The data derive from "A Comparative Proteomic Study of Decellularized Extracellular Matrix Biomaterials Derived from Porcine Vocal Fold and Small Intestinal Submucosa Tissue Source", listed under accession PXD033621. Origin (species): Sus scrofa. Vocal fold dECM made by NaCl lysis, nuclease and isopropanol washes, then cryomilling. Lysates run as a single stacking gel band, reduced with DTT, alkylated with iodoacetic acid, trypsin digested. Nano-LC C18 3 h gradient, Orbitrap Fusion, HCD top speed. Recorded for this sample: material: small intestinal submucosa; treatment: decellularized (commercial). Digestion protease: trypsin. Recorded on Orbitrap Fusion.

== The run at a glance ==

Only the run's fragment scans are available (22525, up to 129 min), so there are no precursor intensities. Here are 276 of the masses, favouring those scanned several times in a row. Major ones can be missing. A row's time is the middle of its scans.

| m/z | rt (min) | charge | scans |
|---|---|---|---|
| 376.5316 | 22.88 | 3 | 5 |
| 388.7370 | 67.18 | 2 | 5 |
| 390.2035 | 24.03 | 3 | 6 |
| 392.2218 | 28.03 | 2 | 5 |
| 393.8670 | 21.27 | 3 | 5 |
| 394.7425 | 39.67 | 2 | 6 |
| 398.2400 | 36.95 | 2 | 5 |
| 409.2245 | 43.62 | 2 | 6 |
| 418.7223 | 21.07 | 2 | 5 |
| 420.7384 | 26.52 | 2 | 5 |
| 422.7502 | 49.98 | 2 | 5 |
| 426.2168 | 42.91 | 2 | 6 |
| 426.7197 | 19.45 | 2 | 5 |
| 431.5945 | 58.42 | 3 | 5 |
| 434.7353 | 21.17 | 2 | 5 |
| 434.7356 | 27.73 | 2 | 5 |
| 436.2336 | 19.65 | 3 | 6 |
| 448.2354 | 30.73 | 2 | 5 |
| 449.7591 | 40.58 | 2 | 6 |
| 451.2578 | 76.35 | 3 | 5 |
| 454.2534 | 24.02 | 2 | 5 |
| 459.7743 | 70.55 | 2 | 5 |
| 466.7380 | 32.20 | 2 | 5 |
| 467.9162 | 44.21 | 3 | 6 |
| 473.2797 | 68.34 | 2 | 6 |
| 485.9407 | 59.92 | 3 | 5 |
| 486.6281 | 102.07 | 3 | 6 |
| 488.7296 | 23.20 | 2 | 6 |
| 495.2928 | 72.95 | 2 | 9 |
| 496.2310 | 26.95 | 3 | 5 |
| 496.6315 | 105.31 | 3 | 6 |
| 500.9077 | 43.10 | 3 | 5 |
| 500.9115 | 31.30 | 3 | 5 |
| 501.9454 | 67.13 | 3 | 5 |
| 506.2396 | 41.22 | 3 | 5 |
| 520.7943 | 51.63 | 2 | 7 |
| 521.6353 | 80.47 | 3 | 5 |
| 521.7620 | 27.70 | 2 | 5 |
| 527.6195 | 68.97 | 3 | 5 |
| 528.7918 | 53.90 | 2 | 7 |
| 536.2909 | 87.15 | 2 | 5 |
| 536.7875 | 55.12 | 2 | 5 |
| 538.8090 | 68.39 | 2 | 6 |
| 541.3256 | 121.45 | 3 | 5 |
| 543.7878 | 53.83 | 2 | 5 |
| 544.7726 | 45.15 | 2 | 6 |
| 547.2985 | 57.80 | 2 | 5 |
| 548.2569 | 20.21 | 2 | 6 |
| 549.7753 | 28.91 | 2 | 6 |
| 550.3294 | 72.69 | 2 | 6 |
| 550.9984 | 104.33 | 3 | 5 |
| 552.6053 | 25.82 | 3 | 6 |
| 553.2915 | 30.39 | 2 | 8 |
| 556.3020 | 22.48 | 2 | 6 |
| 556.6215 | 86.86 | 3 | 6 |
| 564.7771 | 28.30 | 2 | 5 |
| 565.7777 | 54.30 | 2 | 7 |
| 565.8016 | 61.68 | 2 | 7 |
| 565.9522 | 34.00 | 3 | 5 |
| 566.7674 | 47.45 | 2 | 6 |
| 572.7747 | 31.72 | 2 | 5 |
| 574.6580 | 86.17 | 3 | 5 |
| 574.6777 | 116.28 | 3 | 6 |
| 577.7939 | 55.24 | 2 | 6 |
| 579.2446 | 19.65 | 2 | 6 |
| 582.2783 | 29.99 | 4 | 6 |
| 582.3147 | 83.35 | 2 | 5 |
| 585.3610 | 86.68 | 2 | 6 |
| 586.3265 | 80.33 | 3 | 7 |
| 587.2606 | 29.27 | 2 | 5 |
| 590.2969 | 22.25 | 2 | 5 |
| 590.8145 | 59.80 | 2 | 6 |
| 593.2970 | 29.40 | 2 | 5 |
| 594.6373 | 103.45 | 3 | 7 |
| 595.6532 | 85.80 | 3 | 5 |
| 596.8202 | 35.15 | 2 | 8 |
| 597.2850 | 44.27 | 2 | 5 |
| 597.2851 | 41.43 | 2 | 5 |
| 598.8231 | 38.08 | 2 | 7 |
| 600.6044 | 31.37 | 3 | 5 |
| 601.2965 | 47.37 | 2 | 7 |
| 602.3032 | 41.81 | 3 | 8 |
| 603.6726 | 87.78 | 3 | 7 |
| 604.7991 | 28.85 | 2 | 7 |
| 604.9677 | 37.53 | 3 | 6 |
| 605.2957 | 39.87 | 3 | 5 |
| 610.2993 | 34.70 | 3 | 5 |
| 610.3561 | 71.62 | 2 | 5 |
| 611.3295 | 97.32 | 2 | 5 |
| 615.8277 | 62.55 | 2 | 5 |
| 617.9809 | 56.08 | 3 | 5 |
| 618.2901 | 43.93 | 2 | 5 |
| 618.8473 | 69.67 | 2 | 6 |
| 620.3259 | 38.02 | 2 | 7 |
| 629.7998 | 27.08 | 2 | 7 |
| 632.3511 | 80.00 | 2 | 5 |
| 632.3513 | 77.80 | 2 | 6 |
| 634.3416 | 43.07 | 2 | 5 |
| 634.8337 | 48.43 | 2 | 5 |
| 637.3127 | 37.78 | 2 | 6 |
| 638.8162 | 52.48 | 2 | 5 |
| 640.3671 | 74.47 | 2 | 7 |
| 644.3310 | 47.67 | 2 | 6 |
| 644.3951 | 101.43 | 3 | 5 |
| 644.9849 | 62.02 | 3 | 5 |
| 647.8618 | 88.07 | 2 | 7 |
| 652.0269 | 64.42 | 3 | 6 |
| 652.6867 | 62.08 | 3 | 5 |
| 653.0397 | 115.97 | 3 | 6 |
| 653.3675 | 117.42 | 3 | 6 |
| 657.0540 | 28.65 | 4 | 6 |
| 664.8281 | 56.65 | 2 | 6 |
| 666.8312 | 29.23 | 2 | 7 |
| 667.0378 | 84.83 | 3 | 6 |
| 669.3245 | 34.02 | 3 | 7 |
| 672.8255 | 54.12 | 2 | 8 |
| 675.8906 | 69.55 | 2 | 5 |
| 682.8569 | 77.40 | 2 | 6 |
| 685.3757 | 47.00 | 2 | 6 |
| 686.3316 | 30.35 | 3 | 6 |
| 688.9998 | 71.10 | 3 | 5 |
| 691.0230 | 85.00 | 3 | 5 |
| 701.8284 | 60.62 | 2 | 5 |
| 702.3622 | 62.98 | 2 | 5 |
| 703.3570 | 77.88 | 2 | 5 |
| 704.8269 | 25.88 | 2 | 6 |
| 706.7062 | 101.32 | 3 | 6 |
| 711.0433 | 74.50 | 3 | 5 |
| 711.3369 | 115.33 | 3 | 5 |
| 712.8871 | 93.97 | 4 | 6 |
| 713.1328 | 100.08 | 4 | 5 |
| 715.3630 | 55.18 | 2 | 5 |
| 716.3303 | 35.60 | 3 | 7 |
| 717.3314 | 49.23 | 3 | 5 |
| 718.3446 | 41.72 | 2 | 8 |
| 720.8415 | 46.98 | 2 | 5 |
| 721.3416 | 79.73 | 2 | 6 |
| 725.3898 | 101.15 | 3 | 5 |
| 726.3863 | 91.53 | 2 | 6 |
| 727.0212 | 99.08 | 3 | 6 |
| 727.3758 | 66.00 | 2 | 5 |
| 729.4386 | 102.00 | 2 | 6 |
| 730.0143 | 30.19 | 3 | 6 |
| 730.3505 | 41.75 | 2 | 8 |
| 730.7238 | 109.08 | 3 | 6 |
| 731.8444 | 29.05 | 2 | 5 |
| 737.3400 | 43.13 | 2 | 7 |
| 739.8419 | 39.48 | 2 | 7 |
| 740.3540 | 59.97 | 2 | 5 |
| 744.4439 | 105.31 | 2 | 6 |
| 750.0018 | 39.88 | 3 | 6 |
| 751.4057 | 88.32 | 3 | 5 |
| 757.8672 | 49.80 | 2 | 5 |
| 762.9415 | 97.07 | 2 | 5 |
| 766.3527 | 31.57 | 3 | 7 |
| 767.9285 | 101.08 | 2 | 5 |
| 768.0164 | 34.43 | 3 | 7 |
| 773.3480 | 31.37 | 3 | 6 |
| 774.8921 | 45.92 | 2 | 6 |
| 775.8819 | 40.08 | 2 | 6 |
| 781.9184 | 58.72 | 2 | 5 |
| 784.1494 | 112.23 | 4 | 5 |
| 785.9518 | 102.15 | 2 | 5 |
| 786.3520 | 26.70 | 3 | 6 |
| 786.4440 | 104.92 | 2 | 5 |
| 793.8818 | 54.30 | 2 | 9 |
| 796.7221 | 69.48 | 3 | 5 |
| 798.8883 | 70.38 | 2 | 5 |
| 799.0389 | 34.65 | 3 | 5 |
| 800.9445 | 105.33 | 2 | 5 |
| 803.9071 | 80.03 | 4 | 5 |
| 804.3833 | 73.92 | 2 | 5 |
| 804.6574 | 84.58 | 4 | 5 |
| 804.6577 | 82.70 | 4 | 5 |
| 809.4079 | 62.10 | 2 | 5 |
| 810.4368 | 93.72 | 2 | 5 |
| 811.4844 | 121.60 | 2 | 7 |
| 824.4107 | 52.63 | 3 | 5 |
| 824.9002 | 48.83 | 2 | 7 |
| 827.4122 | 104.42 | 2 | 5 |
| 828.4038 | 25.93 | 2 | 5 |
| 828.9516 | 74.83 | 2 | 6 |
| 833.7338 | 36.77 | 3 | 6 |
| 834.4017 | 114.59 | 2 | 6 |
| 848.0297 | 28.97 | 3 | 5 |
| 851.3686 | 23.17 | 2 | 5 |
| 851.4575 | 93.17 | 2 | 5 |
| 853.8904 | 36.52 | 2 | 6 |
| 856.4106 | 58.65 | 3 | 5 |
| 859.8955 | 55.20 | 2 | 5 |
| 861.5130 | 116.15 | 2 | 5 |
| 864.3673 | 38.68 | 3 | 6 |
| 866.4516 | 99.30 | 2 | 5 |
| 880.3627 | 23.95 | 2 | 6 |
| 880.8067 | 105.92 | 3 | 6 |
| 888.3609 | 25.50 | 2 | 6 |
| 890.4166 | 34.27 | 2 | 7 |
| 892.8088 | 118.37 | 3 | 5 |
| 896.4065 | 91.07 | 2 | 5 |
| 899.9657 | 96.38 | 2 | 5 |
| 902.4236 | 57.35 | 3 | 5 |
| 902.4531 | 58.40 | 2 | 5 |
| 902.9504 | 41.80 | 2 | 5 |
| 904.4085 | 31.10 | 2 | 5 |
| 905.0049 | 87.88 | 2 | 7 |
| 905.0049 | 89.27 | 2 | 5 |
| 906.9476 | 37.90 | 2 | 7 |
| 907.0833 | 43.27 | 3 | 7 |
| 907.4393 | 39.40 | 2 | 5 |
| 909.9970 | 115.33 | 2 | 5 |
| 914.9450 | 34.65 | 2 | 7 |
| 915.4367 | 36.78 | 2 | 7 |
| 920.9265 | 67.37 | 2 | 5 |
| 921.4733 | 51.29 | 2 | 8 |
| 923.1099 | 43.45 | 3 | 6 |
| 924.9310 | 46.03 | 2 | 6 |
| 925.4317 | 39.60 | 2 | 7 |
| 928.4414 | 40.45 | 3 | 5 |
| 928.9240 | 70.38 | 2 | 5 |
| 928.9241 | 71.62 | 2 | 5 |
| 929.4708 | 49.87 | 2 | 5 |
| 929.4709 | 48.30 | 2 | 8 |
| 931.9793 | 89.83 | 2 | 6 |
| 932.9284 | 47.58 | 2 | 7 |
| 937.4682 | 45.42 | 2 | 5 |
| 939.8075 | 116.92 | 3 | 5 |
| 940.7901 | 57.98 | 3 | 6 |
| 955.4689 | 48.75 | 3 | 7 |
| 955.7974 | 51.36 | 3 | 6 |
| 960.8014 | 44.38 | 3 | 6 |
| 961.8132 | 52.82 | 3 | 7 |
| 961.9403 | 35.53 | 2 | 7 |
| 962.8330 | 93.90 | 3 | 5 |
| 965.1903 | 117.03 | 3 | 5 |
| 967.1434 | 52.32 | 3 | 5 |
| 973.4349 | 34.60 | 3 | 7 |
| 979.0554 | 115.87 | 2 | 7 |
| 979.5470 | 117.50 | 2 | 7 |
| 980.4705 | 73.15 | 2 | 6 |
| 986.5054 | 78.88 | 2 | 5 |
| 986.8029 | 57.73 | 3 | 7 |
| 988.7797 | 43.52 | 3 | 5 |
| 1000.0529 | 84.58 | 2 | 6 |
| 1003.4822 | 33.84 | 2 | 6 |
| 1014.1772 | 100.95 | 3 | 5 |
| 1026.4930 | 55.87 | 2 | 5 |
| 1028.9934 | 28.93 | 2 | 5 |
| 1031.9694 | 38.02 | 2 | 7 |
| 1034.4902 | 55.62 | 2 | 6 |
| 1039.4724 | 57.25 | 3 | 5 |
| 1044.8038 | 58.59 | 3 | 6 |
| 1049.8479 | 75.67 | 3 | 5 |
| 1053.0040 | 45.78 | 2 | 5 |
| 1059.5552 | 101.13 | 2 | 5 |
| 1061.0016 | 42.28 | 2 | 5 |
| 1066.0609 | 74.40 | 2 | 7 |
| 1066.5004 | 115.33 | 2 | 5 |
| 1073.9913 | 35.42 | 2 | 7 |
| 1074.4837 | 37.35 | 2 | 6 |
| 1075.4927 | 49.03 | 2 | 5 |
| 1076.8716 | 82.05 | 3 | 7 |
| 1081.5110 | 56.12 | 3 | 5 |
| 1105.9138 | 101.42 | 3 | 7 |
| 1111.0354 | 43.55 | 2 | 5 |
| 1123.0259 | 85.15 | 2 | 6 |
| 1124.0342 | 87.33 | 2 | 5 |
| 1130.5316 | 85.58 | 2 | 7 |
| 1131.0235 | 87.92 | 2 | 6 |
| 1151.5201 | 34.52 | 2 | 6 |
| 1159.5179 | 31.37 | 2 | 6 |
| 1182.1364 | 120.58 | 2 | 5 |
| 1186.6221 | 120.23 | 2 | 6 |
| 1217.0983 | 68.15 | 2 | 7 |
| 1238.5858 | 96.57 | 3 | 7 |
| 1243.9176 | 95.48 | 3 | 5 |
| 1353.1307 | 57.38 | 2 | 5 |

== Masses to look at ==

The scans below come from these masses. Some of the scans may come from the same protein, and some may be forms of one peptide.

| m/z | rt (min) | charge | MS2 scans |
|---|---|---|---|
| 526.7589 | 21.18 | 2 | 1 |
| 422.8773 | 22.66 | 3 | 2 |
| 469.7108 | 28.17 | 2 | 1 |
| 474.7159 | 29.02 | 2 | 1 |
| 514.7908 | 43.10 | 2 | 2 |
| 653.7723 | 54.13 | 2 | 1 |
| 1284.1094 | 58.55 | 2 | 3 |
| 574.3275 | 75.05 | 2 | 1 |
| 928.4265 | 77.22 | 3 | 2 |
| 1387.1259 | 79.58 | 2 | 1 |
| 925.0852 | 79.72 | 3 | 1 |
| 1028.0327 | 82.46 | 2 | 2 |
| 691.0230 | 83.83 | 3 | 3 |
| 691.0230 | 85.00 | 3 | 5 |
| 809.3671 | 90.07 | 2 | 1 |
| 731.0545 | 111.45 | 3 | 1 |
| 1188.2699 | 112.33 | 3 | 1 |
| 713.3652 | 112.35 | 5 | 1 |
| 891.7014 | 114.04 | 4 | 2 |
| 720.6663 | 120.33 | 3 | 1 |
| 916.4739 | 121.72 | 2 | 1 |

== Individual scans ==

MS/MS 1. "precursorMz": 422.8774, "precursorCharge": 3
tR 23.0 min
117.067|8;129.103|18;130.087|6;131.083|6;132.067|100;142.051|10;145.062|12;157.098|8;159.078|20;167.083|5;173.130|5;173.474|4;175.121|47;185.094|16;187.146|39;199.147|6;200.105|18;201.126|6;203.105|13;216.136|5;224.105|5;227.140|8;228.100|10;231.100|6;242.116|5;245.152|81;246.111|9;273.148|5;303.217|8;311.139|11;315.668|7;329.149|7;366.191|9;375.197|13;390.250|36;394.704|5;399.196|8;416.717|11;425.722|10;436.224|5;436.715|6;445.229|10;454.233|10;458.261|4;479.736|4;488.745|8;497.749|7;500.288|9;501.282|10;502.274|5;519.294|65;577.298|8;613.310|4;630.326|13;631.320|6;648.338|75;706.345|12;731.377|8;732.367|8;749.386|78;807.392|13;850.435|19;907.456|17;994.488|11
Putative IDs: none found

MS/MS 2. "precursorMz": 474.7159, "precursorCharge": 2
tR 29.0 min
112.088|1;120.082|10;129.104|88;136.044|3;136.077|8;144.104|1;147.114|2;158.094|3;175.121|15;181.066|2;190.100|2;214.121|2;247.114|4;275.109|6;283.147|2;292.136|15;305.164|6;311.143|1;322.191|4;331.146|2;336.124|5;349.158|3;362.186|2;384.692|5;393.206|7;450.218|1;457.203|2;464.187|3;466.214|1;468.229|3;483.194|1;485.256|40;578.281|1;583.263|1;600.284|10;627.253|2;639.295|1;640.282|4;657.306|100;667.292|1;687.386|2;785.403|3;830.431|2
Putative IDs:
1. M(diox)KGDYFR (prob. 90%)
From: 14-3-3 protein beta/alpha (A0A480LG53)
Marked peaks:
- 112.088: immonium R-NH3
- 120.082: immonium F
- 136.044: a1
- 136.077: immonium Y
- 158.094: y1-NH3
- 175.121: y1
- 275.109: b2-NH3
- 283.147: int(YF-CO)
- 292.136: b2
- 305.164: y2-NH3
- 311.143: int(YF)
- 322.191: y2
- 331.146: b3-H2O
- 336.124: int(GDY)
- 349.158: b3
- 384.692: y6-NH3++
- 393.206: y6++
- 464.187: b4
- 468.229: y3-NH3
- 483.194: int(GDYF)
- 485.256: y3
- 583.263: y4-NH3
- 600.284: y4
- 627.253: b5
- 639.295: y5-H2O
- 640.282: y5-NH3
- 657.306: y5
- 785.403: y6

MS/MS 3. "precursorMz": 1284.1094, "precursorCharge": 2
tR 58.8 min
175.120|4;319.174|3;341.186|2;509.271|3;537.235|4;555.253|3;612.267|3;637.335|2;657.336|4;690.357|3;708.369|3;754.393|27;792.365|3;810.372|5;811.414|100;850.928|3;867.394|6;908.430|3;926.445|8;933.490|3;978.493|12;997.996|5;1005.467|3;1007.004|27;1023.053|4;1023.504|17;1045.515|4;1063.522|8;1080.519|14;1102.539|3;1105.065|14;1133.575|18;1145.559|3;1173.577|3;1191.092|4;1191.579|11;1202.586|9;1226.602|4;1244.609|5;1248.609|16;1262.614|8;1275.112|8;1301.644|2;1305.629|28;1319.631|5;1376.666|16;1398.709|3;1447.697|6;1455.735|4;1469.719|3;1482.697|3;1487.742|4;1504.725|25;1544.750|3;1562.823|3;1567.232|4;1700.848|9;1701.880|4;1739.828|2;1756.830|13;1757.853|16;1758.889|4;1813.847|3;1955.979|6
Putative IDs: unidentified

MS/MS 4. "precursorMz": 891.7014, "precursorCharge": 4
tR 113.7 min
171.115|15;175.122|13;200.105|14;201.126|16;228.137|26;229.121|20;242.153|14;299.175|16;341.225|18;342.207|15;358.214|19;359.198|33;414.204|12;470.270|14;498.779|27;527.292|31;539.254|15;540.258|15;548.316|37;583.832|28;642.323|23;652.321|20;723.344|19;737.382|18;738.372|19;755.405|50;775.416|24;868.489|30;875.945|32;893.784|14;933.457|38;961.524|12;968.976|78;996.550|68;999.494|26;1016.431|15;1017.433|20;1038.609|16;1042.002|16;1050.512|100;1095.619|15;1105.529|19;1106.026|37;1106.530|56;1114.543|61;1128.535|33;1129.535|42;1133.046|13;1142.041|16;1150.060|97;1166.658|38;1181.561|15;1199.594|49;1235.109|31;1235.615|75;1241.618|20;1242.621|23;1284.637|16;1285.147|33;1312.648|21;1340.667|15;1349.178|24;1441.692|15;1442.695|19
Putative IDs:
1. LDIGQDLIQVAVAQYADTVRPEFYFNTHPN(deam)K (prob. 45%)
2. LDIGQDLIQVAVAQYADTVRPEFYFN(deam)THPNK (prob. 35%)
Positional isomers that this scan does not fully resolve.
From: Collagen alpha-3(VI) chain (COL6A3, A0A8D1N6W3), if the peptide is right
Marked peaks for the first candidate:
- 171.115: int(IG)
- 200.105: int(AQ)
- 201.126: a2
- 228.137: int(QV)
- 229.121: b2
- 242.153: int(IQ)
- 299.175: int(IGQ)
- 341.225: int(IQV)
- 342.207: b3
- 359.198: y3
- 414.204: int(DIGQ)
- 470.270: int(QDLI)
- 527.292: b5
- 642.323: b6
- 738.372: b7-NH3
- 755.405: b7
- 868.489: b8
- 875.945: y14++
- 933.457: y15++
- 968.976: y16++
- 996.550: b9
- 1042.002: y17-NH3++
- 1050.512: y17++
- 1095.619: b10
- 1105.529: y18-H2O++
- 1106.026: y18-NH3++
- 1106.530: y18-NH3++ isotope
- 1114.543: y18++
- 1150.060: y19++
- 1166.658: b11
- 1199.594: y20++
- 1235.109: y21++
- 1235.615: y21++ isotope
- 1284.637: y22++
- 1285.147: y22++ isotope

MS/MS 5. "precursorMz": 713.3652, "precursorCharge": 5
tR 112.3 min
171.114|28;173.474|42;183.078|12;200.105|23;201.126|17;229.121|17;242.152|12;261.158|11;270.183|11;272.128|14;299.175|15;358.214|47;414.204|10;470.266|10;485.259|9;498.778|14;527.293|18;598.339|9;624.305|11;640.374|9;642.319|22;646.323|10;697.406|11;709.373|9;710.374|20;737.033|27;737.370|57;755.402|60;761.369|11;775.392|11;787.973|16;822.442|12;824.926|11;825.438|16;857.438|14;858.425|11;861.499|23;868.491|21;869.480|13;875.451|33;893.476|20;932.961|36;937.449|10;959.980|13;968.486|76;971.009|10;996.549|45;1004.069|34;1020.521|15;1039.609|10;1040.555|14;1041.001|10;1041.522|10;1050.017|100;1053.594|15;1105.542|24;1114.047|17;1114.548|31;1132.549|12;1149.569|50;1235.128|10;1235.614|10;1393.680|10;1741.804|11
Putative IDs:
1. LDIGQDLIQVAVAQYADTVRPEFYFNTHPNK (prob. 99%)
From: Collagen alpha-3(VI) chain (COL6A3, A0A8D1N6W3)
Marked peaks:
- 171.114: int(IG)
- 200.105: int(AQ)
- 201.126: a2
- 229.121: b2
- 242.152: int(IQ)
- 261.158: y2
- 270.183: int(VAV)
- 299.175: int(IGQ)
- 358.214: y3
- 414.204: int(DIGQ)
- 470.266: int(QDLI)
- 527.293: b5
- 624.305: b6-H2O
- 642.319: b6
- 710.374: y6
- 755.402: b7
- 775.392: y12++
- 824.926: y13++
- 857.438: y7
- 868.491: b8
- 875.451: y14++
- 932.961: y15++
- 959.980: y16-NH3++
- 968.486: y16++
- 996.549: b9
- 1050.017: y17++
- 1105.542: y18-NH3++
- 1114.047: y18++
- 1114.548: y18++ isotope
- 1149.569: y19++
- 1393.680: y11

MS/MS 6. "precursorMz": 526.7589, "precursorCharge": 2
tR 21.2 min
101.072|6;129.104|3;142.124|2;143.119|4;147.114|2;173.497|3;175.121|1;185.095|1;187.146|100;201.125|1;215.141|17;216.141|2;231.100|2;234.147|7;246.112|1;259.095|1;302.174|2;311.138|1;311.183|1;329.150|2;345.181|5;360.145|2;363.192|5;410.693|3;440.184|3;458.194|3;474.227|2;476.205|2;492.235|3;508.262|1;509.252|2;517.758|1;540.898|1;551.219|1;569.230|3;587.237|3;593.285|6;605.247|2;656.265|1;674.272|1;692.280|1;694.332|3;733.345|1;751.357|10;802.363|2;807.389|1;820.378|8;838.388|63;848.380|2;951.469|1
Putative IDs:
1. TLSGTTEESK (prob. 99%)
From: a variant or close relative of Collagen alpha-3(VI) chain (COL6A3, A0A8D1N6W3)
Marked peaks:
- 129.104: y1-H2O
- 147.114: y1
- 187.146: a2
- 201.125: int(LS)
- 215.141: b2
- 231.100: int(TE)
- 234.147: y2
- 246.112: int(SGT)
- 259.095: int(EE)
- 302.174: b3
- 345.181: y3-H2O
- 360.145: int(TEE)
- 363.192: y3
- 410.693: y8-H2O++
- 474.227: y4-H2O
- 492.235: y4
- 517.758: p-H2O++
- 593.285: y5
- 694.332: y6
- 733.345: y7-H2O
- 751.357: y7
- 820.378: y8-H2O
- 838.388: y8
- 951.469: y9

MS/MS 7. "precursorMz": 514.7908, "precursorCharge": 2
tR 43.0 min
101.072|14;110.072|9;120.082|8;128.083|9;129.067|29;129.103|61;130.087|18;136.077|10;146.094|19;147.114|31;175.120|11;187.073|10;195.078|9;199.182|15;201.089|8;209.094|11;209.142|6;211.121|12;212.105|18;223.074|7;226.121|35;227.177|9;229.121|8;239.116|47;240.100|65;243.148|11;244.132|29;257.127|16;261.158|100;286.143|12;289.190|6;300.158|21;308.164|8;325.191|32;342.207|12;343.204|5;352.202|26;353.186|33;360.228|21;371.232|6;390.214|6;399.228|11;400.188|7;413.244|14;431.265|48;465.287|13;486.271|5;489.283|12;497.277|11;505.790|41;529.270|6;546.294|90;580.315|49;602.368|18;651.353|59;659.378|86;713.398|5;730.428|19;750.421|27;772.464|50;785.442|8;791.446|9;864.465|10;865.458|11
Putative IDs:
1. QQIIDAVNK (prob. 99%)
From: a variant or close relative of Collagen alpha-3(VI) chain (COL6A3, A0A8D1N6W3)
Marked peaks:
- 101.072: a1
- 129.103: y1-H2O
- 130.087: y1-NH3
- 147.114: y1
- 187.073: int(DA)
- 199.182: int(II-CO)
- 227.177: int(II)
- 229.121: int(ID)
- 239.116: b2-H2O
- 240.100: b2-NH3
- 243.148: y2-H2O
- 244.132: y2-NH3
- 257.127: b2
- 261.158: y2
- 286.143: int(DAV)
- 300.158: int(IDA)
- 342.207: int(IID)
- 343.204: y3-NH3
- 352.202: b3-H2O
- 353.186: b3-NH3
- 360.228: y3
- 399.228: int(IDAV)
- 400.188: int(DAVN)
- 413.244: int(IIDA)
- 431.265: y4
- 465.287: b4-H2O
- 505.790: p-H2O++
- 529.270: y5-NH3
- 546.294: y5
- 580.315: b5-H2O
- 651.353: b6-H2O
- 659.378: y6
- 750.421: b7-H2O
- 772.464: y7
- 864.465: b8-H2O
- 865.458: b8-NH3

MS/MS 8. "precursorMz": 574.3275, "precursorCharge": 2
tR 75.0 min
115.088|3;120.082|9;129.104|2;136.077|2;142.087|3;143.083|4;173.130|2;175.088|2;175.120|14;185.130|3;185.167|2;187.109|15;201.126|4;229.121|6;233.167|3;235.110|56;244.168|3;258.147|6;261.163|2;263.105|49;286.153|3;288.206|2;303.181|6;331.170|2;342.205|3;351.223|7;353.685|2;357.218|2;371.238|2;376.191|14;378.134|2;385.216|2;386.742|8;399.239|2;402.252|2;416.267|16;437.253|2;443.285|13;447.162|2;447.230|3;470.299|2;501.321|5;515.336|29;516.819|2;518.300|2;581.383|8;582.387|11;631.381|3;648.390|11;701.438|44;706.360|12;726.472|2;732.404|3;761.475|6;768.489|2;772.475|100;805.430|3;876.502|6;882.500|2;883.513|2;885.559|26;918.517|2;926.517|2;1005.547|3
Putative IDs:
1. DFIAK(cm)VIQR (prob. 75%)
From: Collagen alpha-3(VI) chain (COL6A3, A0A8D1N6W3), if the peptide is right
Marked peaks:
- 120.082: immonium F
- 175.120: y1
- 185.130: int(IA)
- 233.167: int(FI-CO)
- 235.110: a2
- 258.147: int(AK(cm))
- 261.163: int(FI)
- 263.105: b2
- 286.153: y2-NH3
- 303.181: y2
- 351.223: y5++
- 357.218: int(AK(cm)V)
- 376.191: b3
- 386.742: y6++
- 399.239: y3-NH3
- 416.267: y3
- 443.285: y7++
- 447.230: b4
- 470.299: int(IAK(cm)V)
- 515.336: y4
- 516.819: y8++
- 518.300: int(FIAK(cm))
- 701.438: y5
- 732.404: b6
- 772.475: y6
- 885.559: y7

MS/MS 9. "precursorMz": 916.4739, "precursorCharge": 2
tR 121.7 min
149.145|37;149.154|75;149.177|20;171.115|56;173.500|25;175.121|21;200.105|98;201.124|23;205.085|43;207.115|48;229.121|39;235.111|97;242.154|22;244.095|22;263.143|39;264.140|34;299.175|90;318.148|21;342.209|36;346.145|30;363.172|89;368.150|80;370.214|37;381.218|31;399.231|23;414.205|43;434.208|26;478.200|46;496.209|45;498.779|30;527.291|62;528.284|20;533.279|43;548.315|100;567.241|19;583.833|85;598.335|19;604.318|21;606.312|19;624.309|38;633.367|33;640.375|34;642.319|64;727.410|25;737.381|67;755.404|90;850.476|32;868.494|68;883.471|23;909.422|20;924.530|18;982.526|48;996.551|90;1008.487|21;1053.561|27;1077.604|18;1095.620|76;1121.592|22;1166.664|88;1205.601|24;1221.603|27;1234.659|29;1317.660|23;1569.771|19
Relative to scan 5, this peptide measures about 1730.86 Da lighter. Shared peaks include scan 5's b2, b5, b6, b7, b8 and b9.
Putative IDs:
1. LDIGQDLIQVAVAQYAD (prob. 99%)
From: Collagen alpha-3(VI) chain (COL6A3, A0A8D1N6W3)
Marked peaks:
- 201.124: a2
- 205.085: y2
- 229.121: b2
- 242.154: int(AVA)
- 299.175: int(IGQ)
- 342.209: b3
- 363.172: int(AQY)
- 368.150: y3
- 370.214: int(AVAQ)
- 381.218: b4-H2O
- 399.231: b4
- 414.205: int(DIGQ)
- 434.208: int(AQYA)
- 478.200: y4-H2O
- 496.209: y4
- 527.291: b5
- 567.241: y5
- 624.309: b6-H2O
- 642.319: b6
- 727.410: a7
- 737.381: b7-H2O
- 755.404: b7
- 850.476: b8-H2O
- 868.494: b8
- 996.551: b9
- 1077.604: b10-H2O
- 1095.620: b10
- 1166.664: b11

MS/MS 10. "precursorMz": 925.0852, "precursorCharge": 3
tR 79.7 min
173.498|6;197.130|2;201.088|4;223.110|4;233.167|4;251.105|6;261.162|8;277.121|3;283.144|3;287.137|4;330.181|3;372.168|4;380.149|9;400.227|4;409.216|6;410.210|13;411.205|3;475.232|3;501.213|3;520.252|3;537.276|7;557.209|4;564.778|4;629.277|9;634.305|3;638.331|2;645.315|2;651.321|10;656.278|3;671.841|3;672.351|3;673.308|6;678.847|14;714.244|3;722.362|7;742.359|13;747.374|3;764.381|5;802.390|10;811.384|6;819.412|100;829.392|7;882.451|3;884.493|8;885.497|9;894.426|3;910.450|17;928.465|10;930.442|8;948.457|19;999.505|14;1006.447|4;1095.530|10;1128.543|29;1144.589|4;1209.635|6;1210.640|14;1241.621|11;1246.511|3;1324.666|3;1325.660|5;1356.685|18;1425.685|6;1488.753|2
Putative IDs:
1. AYHEQLSVAEITSSC(cm)FEPNSQM(ox)VK selected as M+1 (prob. 95%)
From: a variant or close relative of Tubulin alpha-1B chain (TUBA1B, Q2XVP4)
Marked peaks:
- 201.088: int(AE)
- 251.105: b4++
- 277.121: int(FE)
- 372.168: b3
- 410.210: y7++
- 501.213: b4
- 564.778: b10++
- 629.277: b5
- 671.841: b12++
- 673.308: int(PNSQM(ox)V)
- 722.362: y6
- 742.359: b6
- 802.390: y7-NH3
- 811.384: b7-H2O
- 819.412: y7
- 829.392: b7
- 910.450: b8-H2O
- 928.465: b8
- 930.442: y8-H2O
- 948.457: y8
- 999.505: b9
- 1095.530: y9
- 1128.543: b10
- 1241.621: b11
- 1324.666: b12-H2O
- 1325.660: b12-NH3

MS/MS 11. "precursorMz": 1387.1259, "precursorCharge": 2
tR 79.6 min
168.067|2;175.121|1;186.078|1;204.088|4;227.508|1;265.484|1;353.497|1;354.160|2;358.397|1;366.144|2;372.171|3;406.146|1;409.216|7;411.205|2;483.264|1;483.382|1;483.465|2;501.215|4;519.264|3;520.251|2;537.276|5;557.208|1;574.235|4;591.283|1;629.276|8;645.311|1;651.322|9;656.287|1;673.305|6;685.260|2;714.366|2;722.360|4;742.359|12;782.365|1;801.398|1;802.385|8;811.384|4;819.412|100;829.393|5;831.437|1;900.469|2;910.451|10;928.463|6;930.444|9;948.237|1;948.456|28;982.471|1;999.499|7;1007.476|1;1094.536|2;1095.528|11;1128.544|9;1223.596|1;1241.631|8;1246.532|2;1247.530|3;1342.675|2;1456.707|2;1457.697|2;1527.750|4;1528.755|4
Putative IDs:
1. AYHEQLSVAEITSSC(cm)FEPNSQM(ox)VK selected as M+1 (prob. 95%)
From: a variant or close relative of Tubulin alpha-1B chain (TUBA1B, Q2XVP4)
Marked peaks:
- 354.160: b3-H2O
- 372.171: b3
- 501.215: b4
- 574.235: int(PNSQM(ox))
- 591.283: y5-NH3
- 629.276: b5
- 673.305: int(PNSQM(ox)V)
- 714.366: a6
- 722.360: y6
- 742.359: b6
- 801.398: y7-H2O
- 802.385: y7-NH3
- 811.384: b7-H2O
- 819.412: y7
- 829.393: b7
- 900.469: a8
- 910.451: b8-H2O
- 928.463: b8
- 930.444: y8-H2O
- 948.456: y8
- 982.471: b9-NH3
- 999.499: b9
- 1095.528: y9
- 1128.544: b10
- 1241.631: b11
- 1342.675: b12

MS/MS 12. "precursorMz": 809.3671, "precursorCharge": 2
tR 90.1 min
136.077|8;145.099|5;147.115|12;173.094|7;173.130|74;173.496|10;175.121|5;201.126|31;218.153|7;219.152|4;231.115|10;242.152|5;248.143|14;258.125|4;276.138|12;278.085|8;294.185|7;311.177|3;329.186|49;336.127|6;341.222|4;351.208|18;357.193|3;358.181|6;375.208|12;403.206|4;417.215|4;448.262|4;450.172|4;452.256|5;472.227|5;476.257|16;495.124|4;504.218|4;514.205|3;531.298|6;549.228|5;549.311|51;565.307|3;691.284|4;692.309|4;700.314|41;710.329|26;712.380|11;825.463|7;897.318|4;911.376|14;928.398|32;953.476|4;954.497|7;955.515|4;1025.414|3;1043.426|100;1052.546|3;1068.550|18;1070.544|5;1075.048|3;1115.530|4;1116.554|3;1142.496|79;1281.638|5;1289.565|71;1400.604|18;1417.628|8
Putative IDs:
1. SIQFVDW(diox)C(cm)PTGFK (prob. 90%)
From: Tubulin alpha-1B chain (TUBA1B, Q2XVP4)
Marked peaks:
- 147.115: y1
- 173.130: a2
- 201.126: b2
- 242.152: int(IQ)
- 248.143: int(QF-CO)
- 276.138: int(QF)
- 294.185: y2
- 311.177: b3-H2O
- 329.186: b3
- 351.208: y3
- 375.208: int(QFV)
- 403.206: int(PTGF)
- 448.262: a4
- 452.256: y4
- 476.257: b4
- 495.124: int(DW(diox)C(cm))
- 531.298: y5-H2O
- 549.311: y5
- 700.314: y11-H2O++
- 710.329: y6
- 911.376: y7-NH3
- 928.398: y7
- 1025.414: y8-H2O
- 1043.426: y8
- 1142.496: y9
- 1289.565: y10
- 1400.604: y11-NH3
- 1417.628: y11

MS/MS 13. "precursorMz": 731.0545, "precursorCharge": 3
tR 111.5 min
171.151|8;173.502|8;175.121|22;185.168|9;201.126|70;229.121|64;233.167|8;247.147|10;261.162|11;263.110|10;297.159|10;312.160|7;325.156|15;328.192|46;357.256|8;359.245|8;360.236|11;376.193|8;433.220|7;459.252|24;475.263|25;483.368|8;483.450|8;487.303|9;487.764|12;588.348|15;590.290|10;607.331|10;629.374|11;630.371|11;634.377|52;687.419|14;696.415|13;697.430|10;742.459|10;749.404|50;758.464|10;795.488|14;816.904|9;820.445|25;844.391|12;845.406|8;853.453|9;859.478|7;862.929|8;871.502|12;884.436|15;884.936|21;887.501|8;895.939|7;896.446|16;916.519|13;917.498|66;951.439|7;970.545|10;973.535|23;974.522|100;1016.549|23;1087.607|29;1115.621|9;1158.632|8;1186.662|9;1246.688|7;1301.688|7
Putative IDs:
1. DIVFLVDGSSALGPAN(deam)FQAIR (prob. 99%)
From: Collagen alpha-3(VI) chain (COL6A3, A0A8D1N6W3)
Marked peaks:
- 175.121: y1
- 201.126: a2
- 229.121: b2
- 233.167: int(FL-CO)
- 247.147: int(VF)
- 261.162: int(FL)
- 328.192: b3
- 359.245: y3
- 360.236: int(IVF)
- 459.252: y8++
- 475.263: b4
- 487.303: y4
- 487.764: y9++
- 588.348: b5
- 634.377: y5
- 687.419: b6
- 749.404: y6
- 820.445: y7
- 859.478: b8
- 917.498: y8
- 974.522: y9
- 1087.607: y10

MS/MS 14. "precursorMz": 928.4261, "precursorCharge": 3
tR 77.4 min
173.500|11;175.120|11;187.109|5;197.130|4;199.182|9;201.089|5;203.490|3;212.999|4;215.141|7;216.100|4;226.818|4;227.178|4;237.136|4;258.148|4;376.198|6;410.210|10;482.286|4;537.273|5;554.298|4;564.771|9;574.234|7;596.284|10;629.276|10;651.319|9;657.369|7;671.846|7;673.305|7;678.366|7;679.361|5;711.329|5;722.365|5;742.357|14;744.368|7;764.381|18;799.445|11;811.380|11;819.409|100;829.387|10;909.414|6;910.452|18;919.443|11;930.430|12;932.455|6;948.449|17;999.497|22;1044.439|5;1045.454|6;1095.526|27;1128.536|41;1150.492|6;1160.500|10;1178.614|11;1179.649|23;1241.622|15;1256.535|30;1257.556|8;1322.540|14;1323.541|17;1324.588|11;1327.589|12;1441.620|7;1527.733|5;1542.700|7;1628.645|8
Putative IDs:
1. AYHEQLSVAEITNAC(cm)FEPANQM(diox)VK (prob. 85%)
From: Tubulin alpha-1B chain (TUBA1B, Q2XVP4) (or a close relative)
Marked peaks:
- 187.109: int(SV)
- 197.130: int(IT-H2O)
- 201.089: int(AE)
- 215.141: int(IT)
- 216.100: int(TN)
- 258.148: int(SVA)
- 410.210: y7++
- 537.273: y4
- 564.771: b10++
- 574.234: int(PANQM(diox))
- 629.276: b5
- 651.319: y5
- 671.846: b12++
- 673.305: int(PANQM(diox)V)
- 722.365: y6
- 742.357: b6
- 764.381: b14++
- 811.380: b7-H2O
- 819.409: y7
- 829.387: b7
- 909.414: b16-H2O++
- 910.452: b8-H2O
- 930.430: y8-H2O
- 948.449: y8
- 999.497: b9
- 1095.526: y9
- 1128.536: b10
- 1241.622: b11
- 1256.535: y10
- 1327.589: y11
- 1441.620: y12
- 1527.733: b14

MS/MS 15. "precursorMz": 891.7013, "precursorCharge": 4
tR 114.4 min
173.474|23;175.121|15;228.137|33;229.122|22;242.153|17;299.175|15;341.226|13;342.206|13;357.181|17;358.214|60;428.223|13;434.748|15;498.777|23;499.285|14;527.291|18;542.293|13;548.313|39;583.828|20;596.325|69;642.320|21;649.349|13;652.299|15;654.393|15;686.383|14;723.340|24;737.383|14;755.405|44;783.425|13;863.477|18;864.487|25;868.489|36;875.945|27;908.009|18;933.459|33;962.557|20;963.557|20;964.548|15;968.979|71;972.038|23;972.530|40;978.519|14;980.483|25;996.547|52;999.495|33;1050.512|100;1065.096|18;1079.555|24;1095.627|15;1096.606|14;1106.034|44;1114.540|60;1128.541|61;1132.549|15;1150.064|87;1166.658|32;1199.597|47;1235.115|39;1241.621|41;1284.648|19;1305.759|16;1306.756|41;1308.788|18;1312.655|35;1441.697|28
Relative to scan 5, the neutral mass is about 0.99 Da heavier. The peaks in common include that scan's b2, b5, b6, b7, b8, b9 and y3. Moved by the same mass, divided by the ion's charge: that scan's y14++ to 875.945, y15++ to 933.459, y16++ to 968.979, y17++ to 1050.512, y18++ to 1114.540.
Putative IDs:
1. LDIGQDLIQVAVAQYADTVRPEFYFN(deam)THPNK (prob. 90%)
From: Collagen alpha-3(VI) chain (COL6A3, A0A8D1N6W3)
Marked peaks:
- 228.137: int(QV)
- 229.122: b2
- 242.153: int(IQ)
- 299.175: int(IGQ)
- 341.226: int(IQV)
- 342.206: b3
- 357.181: int(QDL)
- 358.214: y3
- 527.291: b5
- 596.325: y5
- 642.320: b6
- 755.405: b7
- 868.489: b8
- 875.945: y14++
- 933.459: y15++
- 968.979: y16++
- 996.547: b9
- 1050.512: y17++
- 1095.627: b10
- 1106.034: y18-NH3++
- 1114.540: y18++
- 1150.064: y19++
- 1166.658: b11
- 1199.597: y20++
- 1235.115: y21++
- 1284.648: y22++

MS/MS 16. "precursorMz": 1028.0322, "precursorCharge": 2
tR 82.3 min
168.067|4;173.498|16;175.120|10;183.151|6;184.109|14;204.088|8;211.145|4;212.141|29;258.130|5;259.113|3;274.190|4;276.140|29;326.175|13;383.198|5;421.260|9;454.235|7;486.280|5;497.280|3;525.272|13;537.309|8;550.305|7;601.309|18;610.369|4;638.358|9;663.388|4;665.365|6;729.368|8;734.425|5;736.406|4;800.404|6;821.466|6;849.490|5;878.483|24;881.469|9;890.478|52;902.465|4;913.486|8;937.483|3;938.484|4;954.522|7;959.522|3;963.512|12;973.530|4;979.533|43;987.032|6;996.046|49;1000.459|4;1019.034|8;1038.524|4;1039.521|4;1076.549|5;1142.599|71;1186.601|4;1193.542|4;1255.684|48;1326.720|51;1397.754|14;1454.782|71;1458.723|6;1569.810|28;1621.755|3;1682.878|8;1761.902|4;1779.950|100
Putative IDs:
1. M(ox)KPLDGAALYTGSALEFVR (prob. 99%)
From: Collagen alpha-3(VI) chain (COL6A3, A0A8D1N6W3)
Marked peaks:
- 175.120: y1
- 183.151: int(PL-CO)
- 211.145: int(PL)
- 212.141: b2-CH4SO
- 258.130: b2-H2O
- 259.113: b2-NH3
- 274.190: y2
- 276.140: b2
- 326.175: int(PLD)
- 383.198: int(PLDG)
- 421.260: y3
- 454.235: int(PLDGA)
- 486.280: b4
- 525.272: int(PLDGAA)
- 537.309: b5-CH4SO
- 550.305: y4
- 601.309: b5
- 663.388: y5
- 665.365: b7-CH4SO
- 729.368: b7
- 734.425: y6
- 736.406: b8-CH4SO
- 800.404: b8
- 821.466: y7
- 849.490: b9-CH4SO
- 878.483: y8
- 881.469: y17-H2O++
- 890.478: y17++
- 913.486: b9
- 954.522: y18++
- 979.533: y9
- 996.046: p-CH4SO++
- 1019.034: p-H2O++
- 1076.549: b10
- 1142.599: y10
- 1255.684: y11
- 1326.720: y12
- 1397.754: y13
- 1454.782: y14
- 1569.810: y15
- 1779.950: y17

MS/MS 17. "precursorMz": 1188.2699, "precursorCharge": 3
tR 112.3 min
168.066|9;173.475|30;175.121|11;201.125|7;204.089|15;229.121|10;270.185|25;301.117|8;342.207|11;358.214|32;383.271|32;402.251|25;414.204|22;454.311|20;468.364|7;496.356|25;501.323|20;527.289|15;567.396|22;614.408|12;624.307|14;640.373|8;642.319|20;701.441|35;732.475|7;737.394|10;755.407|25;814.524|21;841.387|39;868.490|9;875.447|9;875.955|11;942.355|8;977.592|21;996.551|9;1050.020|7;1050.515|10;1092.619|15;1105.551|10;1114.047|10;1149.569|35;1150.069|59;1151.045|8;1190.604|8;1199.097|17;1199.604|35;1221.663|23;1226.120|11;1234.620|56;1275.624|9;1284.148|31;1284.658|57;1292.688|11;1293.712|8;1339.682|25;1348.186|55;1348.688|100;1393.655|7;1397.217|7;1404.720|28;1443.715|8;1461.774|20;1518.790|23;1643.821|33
Same neutral mass as scan 5, at another charge and at about the same time. The peaks in common include that scan's b8, b9, y3, y11, y14++, y17++, y18++ and y19++.
Putative IDs:
1. LDIGQDLIQVAVAQYADTVRPEFYFNTHPNK (prob. 99%)
From: Collagen alpha-3(VI) chain (COL6A3, A0A8D1N6W3)
Marked peaks:
- 201.125: a2
- 229.121: b2
- 270.185: int(VAV)
- 301.117: int(GQD)
- 342.207: b3
- 358.214: y3
- 414.204: int(DIGQ)
- 454.311: int(LIQV)
- 527.289: b5
- 624.307: b6-H2O
- 642.319: b6
- 737.394: b7-H2O
- 755.407: b7
- 868.490: b8
- 875.447: y14++
- 875.955: y14++ isotope
- 996.551: b9
- 1050.020: y17++
- 1050.515: y17++ isotope
- 1114.047: y18++
- 1149.569: y19++
- 1150.069: y19++ isotope
- 1190.604: y20-NH3++
- 1199.097: y20++
- 1199.604: y20++ isotope
- 1226.120: y21-NH3++
- 1234.620: y21++
- 1275.624: y22-NH3++
- 1284.148: y22++
- 1284.658: y22++ isotope
- 1339.682: y23-NH3++
- 1348.186: y23++
- 1348.688: y23++ isotope
- 1393.655: y11
- 1404.720: y24++
- 1518.790: y26++

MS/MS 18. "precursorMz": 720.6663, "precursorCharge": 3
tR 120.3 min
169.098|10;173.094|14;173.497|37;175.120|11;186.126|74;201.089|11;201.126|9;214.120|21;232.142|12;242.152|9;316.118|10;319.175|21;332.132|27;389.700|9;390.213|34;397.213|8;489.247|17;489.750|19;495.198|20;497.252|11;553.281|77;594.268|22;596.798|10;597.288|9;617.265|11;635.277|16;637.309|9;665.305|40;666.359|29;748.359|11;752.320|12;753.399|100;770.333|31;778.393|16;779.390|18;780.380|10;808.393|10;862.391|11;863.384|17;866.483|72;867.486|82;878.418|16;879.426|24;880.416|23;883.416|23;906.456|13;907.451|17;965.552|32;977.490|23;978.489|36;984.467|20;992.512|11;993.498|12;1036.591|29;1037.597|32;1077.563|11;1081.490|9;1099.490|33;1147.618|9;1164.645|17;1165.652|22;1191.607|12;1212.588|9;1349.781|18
Putative IDs:
1. TAFDEAIAELDTLN(deam)EESYK (prob. 90%)
From: 14-3-3 protein beta/alpha (A0A480LG53)
Marked peaks:
- 173.094: b2
- 397.213: y3
- 617.265: b6-H2O
- 635.277: b6
- 748.359: b7
- 752.320: y6-H2O
- 770.333: y6
- 883.416: y7
- 984.467: y8
- 1081.490: y9-H2O
- 1099.490: y9
- 1212.588: y10

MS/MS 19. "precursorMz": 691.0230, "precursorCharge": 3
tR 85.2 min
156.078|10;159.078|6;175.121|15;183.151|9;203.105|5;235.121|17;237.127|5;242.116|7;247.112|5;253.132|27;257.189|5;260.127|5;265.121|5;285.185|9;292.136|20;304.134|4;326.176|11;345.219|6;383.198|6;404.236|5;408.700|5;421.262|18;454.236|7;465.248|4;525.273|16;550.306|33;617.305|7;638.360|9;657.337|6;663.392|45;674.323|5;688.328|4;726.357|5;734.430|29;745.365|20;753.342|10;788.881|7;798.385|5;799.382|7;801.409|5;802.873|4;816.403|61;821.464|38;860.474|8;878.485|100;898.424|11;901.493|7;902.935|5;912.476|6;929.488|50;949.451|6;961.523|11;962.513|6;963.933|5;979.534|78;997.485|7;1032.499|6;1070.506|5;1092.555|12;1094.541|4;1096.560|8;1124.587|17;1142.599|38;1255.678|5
Against scan 16, the neutral mass is about 16.00 Da heavier. Recurring here: scan 16's y4, y5, y6, y7, y8, y9, y10 and y11. Moved by the same mass: that scan's b5 to 617.305, b7 to 745.365, b8 to 816.403, b9 to 929.488, b10 to 1092.555.
Putative IDs:
1. M(ox)KP(ox)LDGAALYTGSALEFVR (prob. 60%)
From: Collagen alpha-3(VI) chain (COL6A3, A0A8D1N6W3), if the peptide is right
Marked peaks:
- 159.078: int(TG)
- 175.121: y1
- 237.127: int(YT-CO)
- 247.112: int(YT-H2O)
- 265.121: int(YT)
- 404.236: y3-NH3
- 421.262: y3
- 465.248: b9++
- 550.306: y4
- 617.305: b5
- 663.392: y5
- 674.323: b6
- 734.430: y6
- 745.365: b7
- 798.385: b8-H2O
- 799.382: b8-NH3
- 816.403: b8
- 821.464: y7
- 860.474: y8-H2O
- 878.485: y8
- 901.493: a9
- 929.488: b9
- 961.523: y9-H2O
- 979.534: y9
- 1092.555: b10
- 1124.587: y10-H2O
- 1142.599: y10
- 1255.678: y11

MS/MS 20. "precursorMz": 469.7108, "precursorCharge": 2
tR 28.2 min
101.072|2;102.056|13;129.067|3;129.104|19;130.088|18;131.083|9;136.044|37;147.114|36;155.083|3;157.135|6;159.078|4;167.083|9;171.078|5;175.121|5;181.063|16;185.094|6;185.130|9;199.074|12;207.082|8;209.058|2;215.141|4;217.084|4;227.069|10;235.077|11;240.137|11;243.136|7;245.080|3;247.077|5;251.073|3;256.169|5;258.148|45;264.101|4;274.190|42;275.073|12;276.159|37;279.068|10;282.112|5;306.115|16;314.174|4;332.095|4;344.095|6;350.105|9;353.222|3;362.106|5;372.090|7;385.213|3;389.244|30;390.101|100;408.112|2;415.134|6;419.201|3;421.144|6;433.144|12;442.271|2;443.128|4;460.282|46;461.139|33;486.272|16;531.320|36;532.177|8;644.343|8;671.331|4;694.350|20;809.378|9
Putative IDs:
1. EDM(diox)AALEK (prob. 90%)
From: Tubulin alpha-1B chain (TUBA1B, Q2XVP4) (or a close relative)
Marked peaks:
- 102.056: a1
- 129.104: y1-H2O
- 130.088: y1-NH3
- 147.114: y1
- 157.135: int(AL-CO)
- 185.130: int(AL)
- 207.082: int(M(diox)A-CO)
- 215.141: int(LE-CO)
- 217.084: a2
- 227.069: b2-H2O
- 235.077: int(M(diox)A)
- 243.136: int(LE)
- 245.080: b2
- 251.073: int(DM(diox)-CO)
- 256.169: int(AAL)
- 258.148: y2-H2O
- 276.159: y2
- 279.068: int(DM(diox))
- 306.115: int(M(diox)AA)
- 314.174: int(ALE)
- 350.105: int(DM(diox)A)
- 385.213: int(AALE)
- 389.244: y3
- 390.101: b3-H2O
- 408.112: b3
- 419.201: int(M(diox)AAL)
- 421.144: int(DM(diox)AA)
- 442.271: y4-H2O
- 460.282: y4
- 461.139: b4-H2O
- 531.320: y5
- 532.177: b5-H2O
- 694.350: y6
- 809.378: y7

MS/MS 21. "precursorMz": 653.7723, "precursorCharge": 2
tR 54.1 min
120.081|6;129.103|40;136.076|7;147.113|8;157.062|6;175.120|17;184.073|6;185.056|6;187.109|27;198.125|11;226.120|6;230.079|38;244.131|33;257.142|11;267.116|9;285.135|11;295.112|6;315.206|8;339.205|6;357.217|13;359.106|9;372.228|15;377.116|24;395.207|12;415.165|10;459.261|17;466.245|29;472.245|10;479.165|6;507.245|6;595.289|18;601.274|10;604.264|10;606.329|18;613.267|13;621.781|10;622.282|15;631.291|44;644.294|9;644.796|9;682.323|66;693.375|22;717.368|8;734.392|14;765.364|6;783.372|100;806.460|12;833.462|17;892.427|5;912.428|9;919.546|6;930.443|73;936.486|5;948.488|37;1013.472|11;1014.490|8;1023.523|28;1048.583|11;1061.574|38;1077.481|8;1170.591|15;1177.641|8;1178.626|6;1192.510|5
Putative IDs:
1. NN(deam)M(ox)FTSEAGYR (prob. 65%)
2. N(deam)NM(ox)FTSEAGYR (prob. 30%)
Positional isomers that this scan does not fully resolve.
From: Collagen alpha-3(VI) chain (COL6A3, A0A8D1N6W3)
Marked peaks for the first candidate:
- 120.081: immonium F
- 136.076: immonium Y
- 175.120: y1
- 230.079: b2
- 359.106: b3-H2O
- 377.116: b3
- 395.207: y3
- 466.245: y4
- 595.289: y5
- 621.781: p-CH4SO++
- 622.282: p-CH4SO++ isotope
- 682.323: y6
- 765.364: y7-H2O
- 783.372: y7
- 912.428: y8-H2O
- 930.443: y8
- 1077.481: y9
- 1192.510: y10

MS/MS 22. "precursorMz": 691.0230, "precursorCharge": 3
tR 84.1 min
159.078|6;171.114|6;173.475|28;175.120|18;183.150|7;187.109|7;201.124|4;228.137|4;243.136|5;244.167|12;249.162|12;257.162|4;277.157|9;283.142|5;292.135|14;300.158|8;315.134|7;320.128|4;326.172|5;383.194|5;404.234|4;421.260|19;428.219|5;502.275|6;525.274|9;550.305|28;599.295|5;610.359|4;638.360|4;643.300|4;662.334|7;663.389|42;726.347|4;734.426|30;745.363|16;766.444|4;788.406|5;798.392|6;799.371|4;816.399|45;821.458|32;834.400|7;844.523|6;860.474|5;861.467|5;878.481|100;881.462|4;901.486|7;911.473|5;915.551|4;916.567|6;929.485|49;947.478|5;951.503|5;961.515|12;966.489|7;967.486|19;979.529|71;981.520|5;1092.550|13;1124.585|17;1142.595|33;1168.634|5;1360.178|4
Compared with scan 16, the neutral mass is about 16.00 Da heavier. The peaks in common include that scan's y3, y4, y5, y6, y7, y8, y9 and y10. Moved by the same mass: that scan's b2 to 292.135, b4 to 502.275, b7 to 745.363, b8 to 816.399, b9 to 929.485.
Putative IDs:
1. M(diox)KPLDGAALYTGSALEFVR (prob. 90%)
From: Collagen alpha-3(VI) chain (COL6A3, A0A8D1N6W3)
Marked peaks:
- 159.078: int(TG)
- 175.120: y1
- 243.136: int(LE)
- 249.162: int(LY-CO)
- 257.162: y2-NH3
- 277.157: int(LY)
- 292.135: b2
- 315.134: int(DGAA)
- 326.172: int(PLD)
- 383.194: int(PLDG)
- 404.234: y3-NH3
- 421.260: y3
- 502.275: b4
- 525.274: int(PLDGAA)
- 550.305: y4
- 599.295: b5-H2O
- 663.389: y5
- 734.426: y6
- 745.363: b7
- 788.406: a8
- 798.392: b8-H2O
- 799.371: b8-NH3
- 816.399: b8
- 821.458: y7
- 860.474: y8-H2O
- 878.481: y8
- 901.486: a9
- 911.473: b9-H2O
- 929.485: b9
- 961.515: y9-H2O
- 979.529: y9
- 1092.550: b10
- 1124.585: y10-H2O
- 1142.595: y10

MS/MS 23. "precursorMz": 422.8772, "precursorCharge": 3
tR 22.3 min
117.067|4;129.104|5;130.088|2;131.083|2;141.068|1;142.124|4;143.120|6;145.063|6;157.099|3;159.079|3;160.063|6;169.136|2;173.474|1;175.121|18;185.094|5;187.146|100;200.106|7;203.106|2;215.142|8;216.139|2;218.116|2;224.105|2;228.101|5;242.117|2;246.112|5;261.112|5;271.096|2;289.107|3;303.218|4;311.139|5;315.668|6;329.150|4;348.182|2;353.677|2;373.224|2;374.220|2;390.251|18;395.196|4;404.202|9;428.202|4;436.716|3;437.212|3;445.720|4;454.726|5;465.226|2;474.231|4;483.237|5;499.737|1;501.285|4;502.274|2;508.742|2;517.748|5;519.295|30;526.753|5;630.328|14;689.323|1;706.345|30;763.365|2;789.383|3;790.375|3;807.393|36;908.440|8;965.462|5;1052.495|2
Putative IDs: no confident match

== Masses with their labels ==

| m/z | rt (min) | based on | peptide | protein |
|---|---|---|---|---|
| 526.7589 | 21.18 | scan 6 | TLSGTTEESK | a variant or close relative of COL6A3 |
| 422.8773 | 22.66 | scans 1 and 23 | unknown | - |
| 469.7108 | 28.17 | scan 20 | EDM(diox)AALEK | TUBA1B (or a close relative) |
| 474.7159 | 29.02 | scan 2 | M(diox)KGDYFR | 14-3-3 protein beta/alpha (A0A480LG53) |
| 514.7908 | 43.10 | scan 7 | QQIIDAVNK | a variant or close relative of COL6A3 |
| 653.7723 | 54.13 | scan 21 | NN(deam)M(ox)FTSEAGYR (site uncertain) | COL6A3 |
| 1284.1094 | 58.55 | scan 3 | unknown | - |
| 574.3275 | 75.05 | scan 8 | DFIAK(cm)VIQR (uncertain) | COL6A3, if the peptide is right |
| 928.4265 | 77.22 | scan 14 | AYHEQLSVAEITNAC(cm)FEPANQM(diox)VK | TUBA1B (or a close relative) |
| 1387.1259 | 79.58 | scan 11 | AYHEQLSVAEITSSC(cm)FEPNSQM(ox)VK selected as M+1 | a variant or close relative of TUBA1B |
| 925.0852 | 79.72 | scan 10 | AYHEQLSVAEITSSC(cm)FEPNSQM(ox)VK selected as M+1 | a variant or close relative of TUBA1B |
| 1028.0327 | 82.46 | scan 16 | M(ox)KPLDGAALYTGSALEFVR | COL6A3 |
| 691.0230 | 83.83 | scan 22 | M(diox)KPLDGAALYTGSALEFVR | COL6A3 |
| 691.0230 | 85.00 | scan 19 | M(ox)KP(ox)LDGAALYTGSALEFVR (uncertain) | COL6A3, if the peptide is right |
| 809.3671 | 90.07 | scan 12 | SIQFVDW(diox)C(cm)PTGFK | TUBA1B |
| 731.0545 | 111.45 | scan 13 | DIVFLVDGSSALGPAN(deam)FQAIR | COL6A3 |
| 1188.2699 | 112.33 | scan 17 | LDIGQDLIQVAVAQYADTVRPEFYFNTHPNK | COL6A3 |
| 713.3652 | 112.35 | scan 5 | LDIGQDLIQVAVAQYADTVRPEFYFNTHPNK | COL6A3 |
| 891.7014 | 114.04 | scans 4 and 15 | LDIGQDLIQVAVAQYADTVRPEFYFN(deam)THPNK | COL6A3 |
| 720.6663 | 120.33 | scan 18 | TAFDEAIAELDTLN(deam)EESYK | 14-3-3 protein beta/alpha (A0A480LG53) |
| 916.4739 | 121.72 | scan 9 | LDIGQDLIQVAVAQYAD | COL6A3 |

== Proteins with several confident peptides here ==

- Scans 2 and 18: 2 peptides of 14-3-3 protein beta/alpha (A0A480LG53). These scans cover residues 184-190 and 257-275 of its 307 residues.
- Scans 5, 6, 7, 9, 13, 15, 16, 17, 21 and 22: 7 peptides of Collagen alpha-3(VI) chain (COL6A3, A0A8D1N6W3) or of its close relatives. Scans 4, 8 and 19 may belong here too.
- Scans 10, 11, 12, 14 and 20: 4 peptides of Tubulin alpha-1B chain (TUBA1B, Q2XVP4) or of its close relatives.